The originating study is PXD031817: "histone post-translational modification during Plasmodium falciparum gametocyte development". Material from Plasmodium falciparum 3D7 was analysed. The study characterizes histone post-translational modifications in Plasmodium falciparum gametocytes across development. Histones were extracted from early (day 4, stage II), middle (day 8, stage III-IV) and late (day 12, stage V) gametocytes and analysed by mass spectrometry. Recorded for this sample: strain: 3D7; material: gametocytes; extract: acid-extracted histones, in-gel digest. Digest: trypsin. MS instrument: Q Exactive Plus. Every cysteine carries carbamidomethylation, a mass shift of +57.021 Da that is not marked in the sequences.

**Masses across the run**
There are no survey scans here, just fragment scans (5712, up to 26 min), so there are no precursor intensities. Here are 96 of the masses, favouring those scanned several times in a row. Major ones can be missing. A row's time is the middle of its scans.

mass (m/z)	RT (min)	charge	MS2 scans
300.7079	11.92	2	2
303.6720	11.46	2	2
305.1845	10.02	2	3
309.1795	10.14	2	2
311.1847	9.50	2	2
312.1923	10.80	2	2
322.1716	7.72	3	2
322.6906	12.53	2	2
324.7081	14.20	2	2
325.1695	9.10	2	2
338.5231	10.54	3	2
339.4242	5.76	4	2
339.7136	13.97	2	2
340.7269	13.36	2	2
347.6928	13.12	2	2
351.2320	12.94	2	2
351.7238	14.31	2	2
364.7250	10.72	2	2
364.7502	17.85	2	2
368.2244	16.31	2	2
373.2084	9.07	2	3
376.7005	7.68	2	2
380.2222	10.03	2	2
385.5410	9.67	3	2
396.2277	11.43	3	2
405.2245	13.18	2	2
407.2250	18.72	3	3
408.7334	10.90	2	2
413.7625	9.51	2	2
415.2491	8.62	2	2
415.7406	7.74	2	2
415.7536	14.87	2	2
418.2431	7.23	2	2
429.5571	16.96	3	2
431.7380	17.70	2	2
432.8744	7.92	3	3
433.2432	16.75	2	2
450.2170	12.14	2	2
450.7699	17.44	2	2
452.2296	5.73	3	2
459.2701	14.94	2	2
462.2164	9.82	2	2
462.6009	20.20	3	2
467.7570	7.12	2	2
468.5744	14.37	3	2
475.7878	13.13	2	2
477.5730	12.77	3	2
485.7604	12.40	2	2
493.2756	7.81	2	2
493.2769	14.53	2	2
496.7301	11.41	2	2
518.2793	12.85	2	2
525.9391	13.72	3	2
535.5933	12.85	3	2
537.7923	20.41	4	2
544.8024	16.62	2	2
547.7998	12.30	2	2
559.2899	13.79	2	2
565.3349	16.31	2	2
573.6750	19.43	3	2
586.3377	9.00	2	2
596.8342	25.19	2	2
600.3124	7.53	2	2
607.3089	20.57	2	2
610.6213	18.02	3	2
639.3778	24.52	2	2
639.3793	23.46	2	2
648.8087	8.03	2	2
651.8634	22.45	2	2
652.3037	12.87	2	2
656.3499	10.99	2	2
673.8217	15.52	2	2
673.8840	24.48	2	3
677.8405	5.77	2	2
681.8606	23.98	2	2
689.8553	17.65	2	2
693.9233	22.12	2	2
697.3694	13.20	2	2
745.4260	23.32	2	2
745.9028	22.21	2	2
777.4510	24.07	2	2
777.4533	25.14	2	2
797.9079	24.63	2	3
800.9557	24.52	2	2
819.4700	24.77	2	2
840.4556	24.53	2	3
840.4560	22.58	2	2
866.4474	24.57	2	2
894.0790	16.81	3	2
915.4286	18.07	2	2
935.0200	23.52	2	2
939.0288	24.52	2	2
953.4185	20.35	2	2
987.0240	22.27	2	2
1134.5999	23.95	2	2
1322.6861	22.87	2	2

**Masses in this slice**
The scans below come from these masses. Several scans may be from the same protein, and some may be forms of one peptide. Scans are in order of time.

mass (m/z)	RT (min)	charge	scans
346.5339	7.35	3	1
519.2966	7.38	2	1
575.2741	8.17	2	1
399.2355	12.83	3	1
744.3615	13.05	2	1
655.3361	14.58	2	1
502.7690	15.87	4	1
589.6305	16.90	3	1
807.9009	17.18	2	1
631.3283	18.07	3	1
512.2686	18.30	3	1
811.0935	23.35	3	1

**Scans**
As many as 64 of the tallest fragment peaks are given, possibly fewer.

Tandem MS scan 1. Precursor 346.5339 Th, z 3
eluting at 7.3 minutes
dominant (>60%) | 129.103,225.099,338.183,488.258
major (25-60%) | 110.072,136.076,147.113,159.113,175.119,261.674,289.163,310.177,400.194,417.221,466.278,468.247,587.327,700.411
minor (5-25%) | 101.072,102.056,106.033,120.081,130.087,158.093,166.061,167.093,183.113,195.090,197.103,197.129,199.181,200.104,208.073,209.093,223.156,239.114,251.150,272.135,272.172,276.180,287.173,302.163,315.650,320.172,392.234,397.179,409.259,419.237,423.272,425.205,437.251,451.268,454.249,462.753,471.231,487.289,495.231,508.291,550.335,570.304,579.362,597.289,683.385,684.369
Proposed peptide: LSHIVAQNR (99%)
Protein: DnaJ homolog subfamily C member 16 (PF3D7_1108700, Q8IIR6)
Ion assignments: 175.12 (y1); 289.16 (y2); 417.22 (y3); 488.26 (y4); 587.33 (y5); 700.41 (y6); 419.24 (y7²⁺); 462.75 (y8²⁺); 338.18 (b3); 451.27 (b4); 550.34 (b5); 158.09 (y1-NH3); 272.14 (y2-NH3); 400.19 (y3-NH3); 471.23 (y4-NH3); 570.30 (y5-NH3); 683.39 (y6-NH3); 183.11 (b2-H2O); 320.17 (b3-H2O); 423.27 (a4); 197.10 (internal SH-CO); 200.10 (internal AQ); 223.16 (internal HI-CO); 225.10 (internal SH); 251.15 (internal HI); 437.25 (internal SHIV); 101.07 (Q immonium); 110.07 (H immonium)

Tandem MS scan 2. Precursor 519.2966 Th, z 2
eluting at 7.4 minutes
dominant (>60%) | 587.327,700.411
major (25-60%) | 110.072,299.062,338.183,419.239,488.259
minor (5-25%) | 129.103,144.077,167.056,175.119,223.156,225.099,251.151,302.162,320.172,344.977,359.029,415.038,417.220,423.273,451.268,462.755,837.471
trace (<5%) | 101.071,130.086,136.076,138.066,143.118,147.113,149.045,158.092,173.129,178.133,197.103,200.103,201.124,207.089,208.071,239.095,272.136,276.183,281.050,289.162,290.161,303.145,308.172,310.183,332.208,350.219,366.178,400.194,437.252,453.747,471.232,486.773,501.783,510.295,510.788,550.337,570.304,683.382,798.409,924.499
The same neutral mass as scan 1, in a different charge state and at about the same time. The peaks in common include that scan's y1, y2, y3, y4, y5, y6, y7²⁺ and y8²⁺.
Proposed peptide: LSHIVAQNR (99%)
Protein: DnaJ homolog subfamily C member 16 (PF3D7_1108700, Q8IIR6)
Ion assignments: 175.12 (y1); 289.16 (y2); 417.22 (y3); 488.26 (y4); 587.33 (y5); 700.41 (y6); 837.47 (y7); 419.24 (y7²⁺); 924.50 (y8); 462.76 (y8²⁺); 201.12 (b2); 338.18 (b3); 451.27 (b4); 550.34 (b5); 158.09 (y1-NH3); 272.14 (y2-NH3); 400.19 (y3-NH3); 471.23 (y4-NH3); 570.30 (y5-NH3); 683.38 (y6-NH3); 453.75 (y8-H2O²⁺); 320.17 (b3-H2O); 173.13 (a2); 423.27 (a4); 510.30 (precursor-H2O²⁺); 510.79 (precursor-NH3²⁺); 197.10 (internal SH-CO); 200.10 (internal AQ); 207.09 (internal SH-H2O); 223.16 (internal HI-CO); 225.10 (internal SH); 251.15 (internal HI); 350.22 (internal HIV); 437.25 (internal SHIV); 101.07 (Q immonium); 110.07 (H immonium)

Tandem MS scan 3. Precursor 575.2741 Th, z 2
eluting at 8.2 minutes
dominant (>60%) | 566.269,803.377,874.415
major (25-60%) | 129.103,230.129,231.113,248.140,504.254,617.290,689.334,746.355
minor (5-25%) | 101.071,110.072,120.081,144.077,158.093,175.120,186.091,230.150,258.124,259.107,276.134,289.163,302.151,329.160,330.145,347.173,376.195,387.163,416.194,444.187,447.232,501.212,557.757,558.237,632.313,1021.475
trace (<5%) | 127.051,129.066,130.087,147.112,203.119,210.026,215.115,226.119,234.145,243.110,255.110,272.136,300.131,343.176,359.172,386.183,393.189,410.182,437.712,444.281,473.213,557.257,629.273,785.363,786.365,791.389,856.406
Proposed peptide: QFAGGGGAGASGGR (99%)
Protein: DnaJ homolog subfamily C member 16 (PF3D7_1108700, Q8IIR6)
Ion assignments: 175.12 (y1); 289.16 (y3); 376.20 (y4); 447.23 (y5); 504.25 (y6); 632.31 (y8); 689.33 (y9); 746.36 (y10); 803.38 (y11); 874.42 (y12); 437.71 (y12²⁺); 1021.48 (y13); 276.13 (b2); 347.17 (b3); 158.09 (y1-NH3); 215.12 (y2-NH3); 272.14 (y3-NH3); 359.17 (y4-NH3); 785.36 (y11-H2O); 393.19 (y11-H2O²⁺); 856.41 (y12-H2O); 258.12 (b2-H2O); 259.11 (b2-NH3); 329.16 (b3-H2O); 330.15 (b3-NH3); 386.18 (b4-H2O); 387.16 (b4-NH3); 444.19 (b5-NH3); 501.21 (b6-NH3); 558.24 (b7-NH3); 629.27 (b8-NH3); 101.07 (a1); 248.14 (a2); 566.27 (precursor-H2O²⁺); 129.07 (internal AG); 243.11 (internal AGGG); 120.08 (F immonium)

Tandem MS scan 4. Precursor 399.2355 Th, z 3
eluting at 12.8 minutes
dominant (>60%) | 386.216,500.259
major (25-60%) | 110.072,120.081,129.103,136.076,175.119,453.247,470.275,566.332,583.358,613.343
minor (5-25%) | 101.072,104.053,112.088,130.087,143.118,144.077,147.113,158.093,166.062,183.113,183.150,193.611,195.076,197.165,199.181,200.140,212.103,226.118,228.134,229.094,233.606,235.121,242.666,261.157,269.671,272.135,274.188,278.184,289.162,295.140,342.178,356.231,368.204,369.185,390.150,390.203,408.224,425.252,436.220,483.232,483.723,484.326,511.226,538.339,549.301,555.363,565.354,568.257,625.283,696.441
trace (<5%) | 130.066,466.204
Proposed peptide: KLNNILNPNR (99%)
Protein: Karyopherin beta (PF3D7_0524000, Q8I3M5)
Ion assignments: 175.12 (y1); 289.16 (y2); 386.22 (y3); 193.61 (y3²⁺); 500.26 (y4); 613.34 (y5); 356.23 (b3); 470.28 (b4); 583.36 (b5); 696.44 (b6); 158.09 (y1-NH3); 272.14 (y2-NH3); 368.20 (y3-H2O); 369.19 (y3-NH3); 483.23 (y4-NH3); 453.25 (b4-NH3); 566.33 (b5-NH3); 555.36 (a5); 200.14 (internal LN-CO); 212.10 (internal NP); 228.13 (internal LN); 229.09 (internal NN); 342.18 (internal LNN); 112.09 (R-NH3 immonium)

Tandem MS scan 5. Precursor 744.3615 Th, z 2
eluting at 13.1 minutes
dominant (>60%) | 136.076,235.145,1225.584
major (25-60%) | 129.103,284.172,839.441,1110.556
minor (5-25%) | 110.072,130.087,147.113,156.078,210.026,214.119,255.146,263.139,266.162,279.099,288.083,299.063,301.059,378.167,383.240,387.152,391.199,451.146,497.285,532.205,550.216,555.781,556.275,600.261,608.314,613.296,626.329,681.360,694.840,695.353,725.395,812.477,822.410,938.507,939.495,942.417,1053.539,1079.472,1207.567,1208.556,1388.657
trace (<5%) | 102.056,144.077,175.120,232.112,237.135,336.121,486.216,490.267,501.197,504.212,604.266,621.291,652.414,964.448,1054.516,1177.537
Proposed peptide: VYDGDVNVENVHK (99%)
Protein: DnaJ homolog subfamily C member 16 (PF3D7_1108700, Q8IIR6)
Ion assignments: 147.11 (y1); 284.17 (y2); 383.24 (y3); 497.29 (y4); 626.33 (y5); 725.40 (y6); 839.44 (y7); 938.51 (y8); 1053.54 (y9); 1110.56 (y10); 555.78 (y10²⁺); 1225.58 (y11); 613.30 (y11²⁺); 1388.66 (y12); 263.14 (b2); 378.17 (b3); 550.22 (b5); 129.10 (y1-H2O); 130.09 (y1-NH3); 266.16 (y2-H2O); 608.31 (y5-H2O); 822.41 (y7-NH3); 1207.57 (y11-H2O); 1208.56 (y11-NH3); 532.21 (b5-H2O); 235.15 (a2); 214.12 (internal VN); 237.14 (internal VH); 279.10 (internal YD); 288.08 (internal DGD); 336.12 (internal YDG); 387.15 (internal DGDV); 451.15 (internal YDGD); 102.06 (E immonium); 110.07 (H immonium); 136.08 (Y immonium)

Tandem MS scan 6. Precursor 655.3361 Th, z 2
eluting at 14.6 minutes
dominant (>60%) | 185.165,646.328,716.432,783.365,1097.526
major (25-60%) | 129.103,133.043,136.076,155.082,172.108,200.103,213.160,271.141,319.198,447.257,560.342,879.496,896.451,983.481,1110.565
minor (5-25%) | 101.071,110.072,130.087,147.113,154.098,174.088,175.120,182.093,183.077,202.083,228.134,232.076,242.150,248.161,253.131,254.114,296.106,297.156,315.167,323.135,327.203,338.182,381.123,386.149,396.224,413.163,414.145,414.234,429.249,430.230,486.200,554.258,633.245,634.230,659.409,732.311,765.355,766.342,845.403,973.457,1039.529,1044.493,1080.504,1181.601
Proposed peptide: QAACYGVIQATK (99%)
Protein: Karyopherin beta (PF3D7_0524000, Q8I3M5)
Ion assignments: 147.11 (y1); 248.16 (y2); 319.20 (y3); 447.26 (y4); 560.34 (y5); 659.41 (y6); 716.43 (y7); 879.50 (y8); 1039.53 (y9); 1110.57 (y10); 1181.60 (y11); 200.10 (b2); 271.14 (b3); 129.10 (y1-H2O); 130.09 (y1-NH3); 429.25 (y4-H2O); 430.23 (y4-NH3); 182.09 (b2-H2O); 183.08 (b2-NH3); 253.13 (b3-H2O); 254.11 (b3-NH3); 413.16 (b4-H2O); 414.15 (b4-NH3); 633.25 (b6-H2O); 634.23 (b6-NH3); 732.31 (b7-H2O); 845.40 (b8-H2O); 973.46 (b9-H2O); 1044.49 (b10-H2O); 101.07 (a1); 172.11 (a2); 646.33 (precursor-H2O²⁺); 185.17 (internal VI-CO); 213.16 (internal VI); 232.08 (internal AC); 242.15 (internal IQ); 381.12 (internal CYG); 414.23 (internal IQAT); 133.04 (C(cam) immonium); 136.08 (Y immonium)

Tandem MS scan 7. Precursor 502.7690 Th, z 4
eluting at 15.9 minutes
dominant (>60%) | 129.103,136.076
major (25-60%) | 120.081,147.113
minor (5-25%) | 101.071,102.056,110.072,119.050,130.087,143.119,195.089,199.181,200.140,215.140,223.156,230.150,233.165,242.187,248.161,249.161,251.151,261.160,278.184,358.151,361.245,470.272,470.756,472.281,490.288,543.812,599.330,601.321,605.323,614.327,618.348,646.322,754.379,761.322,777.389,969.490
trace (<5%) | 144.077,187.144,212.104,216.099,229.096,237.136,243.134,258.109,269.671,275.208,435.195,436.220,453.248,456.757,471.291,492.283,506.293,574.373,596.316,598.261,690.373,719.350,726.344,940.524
Proposed peptide: LKNNLYGHVTSYQELTK (99%)
Protein: DnaJ homolog subfamily C member 16 (PF3D7_1108700, Q8IIR6)
Ion assignments: 147.11 (y1); 248.16 (y2); 361.25 (y3); 490.29 (y4); 618.35 (y5); 969.49 (y8); 242.19 (b2); 470.27 (b4); 470.76 (b8²⁺); 614.33 (b11²⁺); 129.10 (y1-H2O); 130.09 (y1-NH3); 230.15 (y2-H2O); 472.28 (y4-H2O); 237.14 (y4-NH3²⁺); 601.32 (y5-NH3); 453.25 (b4-NH3); 605.32 (b11-H2O²⁺); 187.14 (internal LT-CO); 195.09 (internal GH); 215.14 (internal LT); 229.10 (internal NN); 243.13 (internal EL); 258.11 (internal QE); 358.15 (internal YGH); 101.07 (Q immonium); 102.06 (E immonium); 110.07 (H immonium); 136.08 (Y immonium)

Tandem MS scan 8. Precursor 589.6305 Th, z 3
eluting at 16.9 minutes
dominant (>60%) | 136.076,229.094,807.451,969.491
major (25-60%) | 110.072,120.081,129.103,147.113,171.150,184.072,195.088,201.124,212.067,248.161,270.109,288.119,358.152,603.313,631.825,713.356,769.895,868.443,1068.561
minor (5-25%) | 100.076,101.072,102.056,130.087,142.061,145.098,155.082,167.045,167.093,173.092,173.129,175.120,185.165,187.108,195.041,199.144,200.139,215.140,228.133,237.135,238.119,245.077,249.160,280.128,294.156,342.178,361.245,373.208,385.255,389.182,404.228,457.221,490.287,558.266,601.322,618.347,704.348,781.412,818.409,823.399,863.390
Against scan 7, the neutral mass is about 241.18 Da lighter. The peaks in common include that scan's y1, y2, y3, y4, y5 and y8. Shifted by that mass: scan 7's b4 to 229.09 (b2 here).
Proposed peptide: NNLYGHVTSYQELTK (99%)
Protein: DnaJ homolog subfamily C member 16 (PF3D7_1108700, Q8IIR6)
Ion assignments: 147.11 (y1); 248.16 (y2); 361.25 (y3); 490.29 (y4); 618.35 (y5); 781.41 (y6); 868.44 (y7); 969.49 (y8); 1068.56 (y9); 603.31 (y10²⁺); 631.83 (y11²⁺); 713.36 (y12²⁺); 769.90 (y13²⁺); 229.09 (b2); 342.18 (b3); 129.10 (y1-H2O); 130.09 (y1-NH3); 237.14 (y4-NH3²⁺); 601.32 (y5-NH3); 704.35 (y12-H2O²⁺); 818.41 (y14-NH3²⁺); 212.07 (b2-NH3); 167.09 (internal GH-CO); 173.13 (internal VT-CO); 195.09 (internal GH); 200.14 (internal NL-CO); 201.12 (internal VT); 215.14 (internal LT); 228.13 (internal NL); 294.16 (internal GHV); 358.15 (internal YGH); 457.22 (internal YGHV); 101.07 (Q immonium); 102.06 (E immonium); 110.07 (H immonium); 136.08 (Y immonium)

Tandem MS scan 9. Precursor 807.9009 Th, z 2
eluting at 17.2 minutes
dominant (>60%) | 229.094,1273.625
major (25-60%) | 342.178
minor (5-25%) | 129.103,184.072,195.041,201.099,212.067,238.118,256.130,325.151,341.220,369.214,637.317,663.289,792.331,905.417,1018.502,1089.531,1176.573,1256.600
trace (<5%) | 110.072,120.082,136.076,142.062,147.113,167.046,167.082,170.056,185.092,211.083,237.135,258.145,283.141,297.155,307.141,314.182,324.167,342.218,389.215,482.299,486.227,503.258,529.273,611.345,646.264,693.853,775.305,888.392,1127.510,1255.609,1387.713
Proposed peptide: NNIPSAIIECNNQK (99%)
Protein: DnaJ homolog subfamily C member 16 (PF3D7_1108700, Q8IIR6)
Ion assignments: 147.11 (y1); 389.22 (y3); 503.26 (y4); 663.29 (y5); 792.33 (y6); 905.42 (y7); 1018.50 (y8); 1089.53 (y9); 1176.57 (y10); 1273.63 (y11); 637.32 (y11²⁺); 693.85 (y12²⁺); 229.09 (b2); 342.18 (b3); 129.10 (y1-H2O); 258.15 (y2-NH3); 486.23 (y4-NH3); 646.26 (y5-NH3); 775.31 (y6-NH3); 888.39 (y7-NH3); 1255.61 (y11-H2O); 1256.60 (y11-NH3); 211.08 (b2-H2O); 212.07 (b2-NH3); 324.17 (b3-H2O); 325.15 (b3-NH3); 201.10 (a2); 314.18 (a3); 167.08 (internal PS-H2O); 185.09 (internal PS); 238.12 (internal PSA-H2O); 256.13 (internal PSA); 369.21 (internal IPSA); 482.30 (internal PSAII); 611.35 (internal PSAIIE)

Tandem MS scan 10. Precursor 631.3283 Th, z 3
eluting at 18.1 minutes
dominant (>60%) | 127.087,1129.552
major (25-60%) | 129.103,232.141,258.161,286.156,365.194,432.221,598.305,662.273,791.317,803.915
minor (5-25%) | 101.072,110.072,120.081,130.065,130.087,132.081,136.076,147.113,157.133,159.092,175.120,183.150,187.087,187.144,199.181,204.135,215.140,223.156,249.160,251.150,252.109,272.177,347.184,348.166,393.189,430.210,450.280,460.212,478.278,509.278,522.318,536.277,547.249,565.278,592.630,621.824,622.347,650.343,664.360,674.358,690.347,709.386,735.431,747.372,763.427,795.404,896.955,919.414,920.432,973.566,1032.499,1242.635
Proposed peptide: VWLNHLPIKEDDAEGR (99%)
Protein: Karyopherin beta (PF3D7_0524000, Q8I3M5)
Ion assignments: 175.12 (y1); 232.14 (y2); 432.22 (y4); 547.25 (y5); 662.27 (y6); 791.32 (y7); 919.41 (y8); 460.21 (y8²⁺); 1032.50 (y9); 1129.55 (y10); 565.28 (y10²⁺); 1242.64 (y11); 621.82 (y11²⁺); 690.35 (y12²⁺); 747.37 (y13²⁺); 803.92 (y14²⁺); 536.28 (y14³⁺); 896.96 (y15²⁺); 598.31 (y15³⁺); 286.16 (b2); 650.34 (b5); 763.43 (b6); 973.57 (b8); 795.40 (y14-NH3²⁺); 478.28 (b8-H2O²⁺); 664.36 (b11-H2O²⁺); 258.16 (a2); 622.35 (a5); 735.43 (a6); 223.16 (internal HL-CO); 251.15 (internal HL); 252.11 (internal NH); 365.19 (internal LNH); 110.07 (H immonium); 159.09 (W immonium)

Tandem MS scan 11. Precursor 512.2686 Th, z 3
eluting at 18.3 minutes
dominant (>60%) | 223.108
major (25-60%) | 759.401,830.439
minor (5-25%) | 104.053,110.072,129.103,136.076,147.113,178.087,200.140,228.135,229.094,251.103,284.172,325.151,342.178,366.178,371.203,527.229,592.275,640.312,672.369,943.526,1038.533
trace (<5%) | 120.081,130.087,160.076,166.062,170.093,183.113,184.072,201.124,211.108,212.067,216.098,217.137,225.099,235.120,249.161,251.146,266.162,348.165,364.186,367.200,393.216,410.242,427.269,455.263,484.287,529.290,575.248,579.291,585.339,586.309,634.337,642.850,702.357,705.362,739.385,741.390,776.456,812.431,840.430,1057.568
Proposed peptide: SYLNNLASSTLSHK (99%)
Protein: Karyopherin beta (PF3D7_0524000, Q8I3M5)
Ion assignments: 147.11 (y1); 284.17 (y2); 371.20 (y3); 484.29 (y4); 585.34 (y5); 672.37 (y6); 759.40 (y7); 830.44 (y8); 943.53 (y9); 1057.57 (y10); 529.29 (y10²⁺); 586.31 (y11²⁺); 642.85 (y12²⁺); 251.10 (b2); 364.19 (b3); 592.28 (b5); 705.36 (b6); 129.10 (y1-H2O); 130.09 (y1-NH3); 266.16 (y2-H2O); 741.39 (y7-H2O); 812.43 (y8-H2O); 634.34 (y12-NH3²⁺); 575.25 (b5-NH3); 223.11 (a2); 183.11 (internal LS-H2O); 200.14 (internal LN-CO); 201.12 (internal LS); 225.10 (internal SH); 228.14 (internal LN); 229.09 (internal NN); 342.18 (internal LNN); 455.26 (internal LNNL); 110.07 (H immonium); 136.08 (Y immonium)

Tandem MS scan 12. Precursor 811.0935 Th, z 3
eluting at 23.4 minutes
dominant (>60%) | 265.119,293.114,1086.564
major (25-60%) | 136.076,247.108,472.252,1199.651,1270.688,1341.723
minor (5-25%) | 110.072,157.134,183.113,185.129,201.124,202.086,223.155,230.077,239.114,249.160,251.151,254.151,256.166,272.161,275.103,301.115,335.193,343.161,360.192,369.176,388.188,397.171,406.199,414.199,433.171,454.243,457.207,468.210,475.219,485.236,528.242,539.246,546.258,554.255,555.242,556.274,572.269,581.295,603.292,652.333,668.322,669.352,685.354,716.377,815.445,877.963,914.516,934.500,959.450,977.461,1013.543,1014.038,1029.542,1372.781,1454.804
Proposed peptide: EYISAIDNAIAALGDVVLMHTSK (99%)
Protein: Karyopherin beta (PF3D7_0524000, Q8I3M5)
Ion assignments: 335.19 (y3); 472.25 (y4); 603.29 (y5); 716.38 (y6); 815.45 (y7); 914.52 (y8); 1029.54 (y9); 1086.56 (y10); 1199.65 (y11); 1270.69 (y12); 1341.72 (y13); 1454.80 (y14); 877.96 (y17²⁺); 934.50 (y18²⁺); 1013.54 (y20²⁺); 293.11 (b2); 406.20 (b3); 977.46 (b9); 454.24 (y4-H2O); 275.10 (b2-H2O); 388.19 (b3-H2O); 475.22 (b4-H2O); 546.26 (b5-H2O); 959.45 (b9-H2O); 265.12 (a2); 157.13 (internal AI-CO); 183.11 (internal IS-H2O); 185.13 (internal AI); 201.12 (internal IS); 230.08 (internal DN); 239.11 (internal HT); 254.15 (internal ISA-H2O); 256.17 (internal AIA); 272.16 (internal ISA); 301.12 (internal DNA); 343.16 (internal IDN); 414.20 (internal AIDN); 110.07 (H immonium); 136.08 (Y immonium); 1014.04 (y20²⁺+i)

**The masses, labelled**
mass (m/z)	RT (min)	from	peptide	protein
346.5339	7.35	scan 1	LSHIVAQNR	DnaJ homolog subfamily C member 16 (Q8IIR6)
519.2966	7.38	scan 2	LSHIVAQNR	DnaJ homolog subfamily C member 16 (Q8IIR6)
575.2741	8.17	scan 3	QFAGGGGAGASGGR	DnaJ homolog subfamily C member 16 (Q8IIR6)
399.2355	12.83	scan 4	KLNNILNPNR	Karyopherin beta (Q8I3M5)
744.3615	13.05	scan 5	VYDGDVNVENVHK	DnaJ homolog subfamily C member 16 (Q8IIR6)
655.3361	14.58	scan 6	QAACYGVIQATK	Karyopherin beta (Q8I3M5)
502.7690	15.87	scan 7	LKNNLYGHVTSYQELTK	DnaJ homolog subfamily C member 16 (Q8IIR6)
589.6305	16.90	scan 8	NNLYGHVTSYQELTK	DnaJ homolog subfamily C member 16 (Q8IIR6)
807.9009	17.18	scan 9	NNIPSAIIECNNQK	DnaJ homolog subfamily C member 16 (Q8IIR6)
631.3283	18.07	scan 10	VWLNHLPIKEDDAEGR	Karyopherin beta (Q8I3M5)
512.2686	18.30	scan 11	SYLNNLASSTLSHK	Karyopherin beta (Q8I3M5)
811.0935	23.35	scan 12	EYISAIDNAIAALGDVVLMHTSK	Karyopherin beta (Q8I3M5)

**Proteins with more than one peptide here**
- Scans 1, 2, 3, 5, 7, 8 and 9: 6 peptides of DnaJ homolog subfamily C member 16 (PF3D7_1108700, Q8IIR6). These scans cover residues 132-145, 276-289, 382-407 and 496-508 of its 540 residues.
- Scans 4, 6, 10, 11 and 12: 5 peptides of Karyopherin beta (PF3D7_0524000, Q8I3M5). These scans cover residues 949-960, 990-1012, 1022-1037, 1096-1109 and 1113-1122 of its 1123 residues.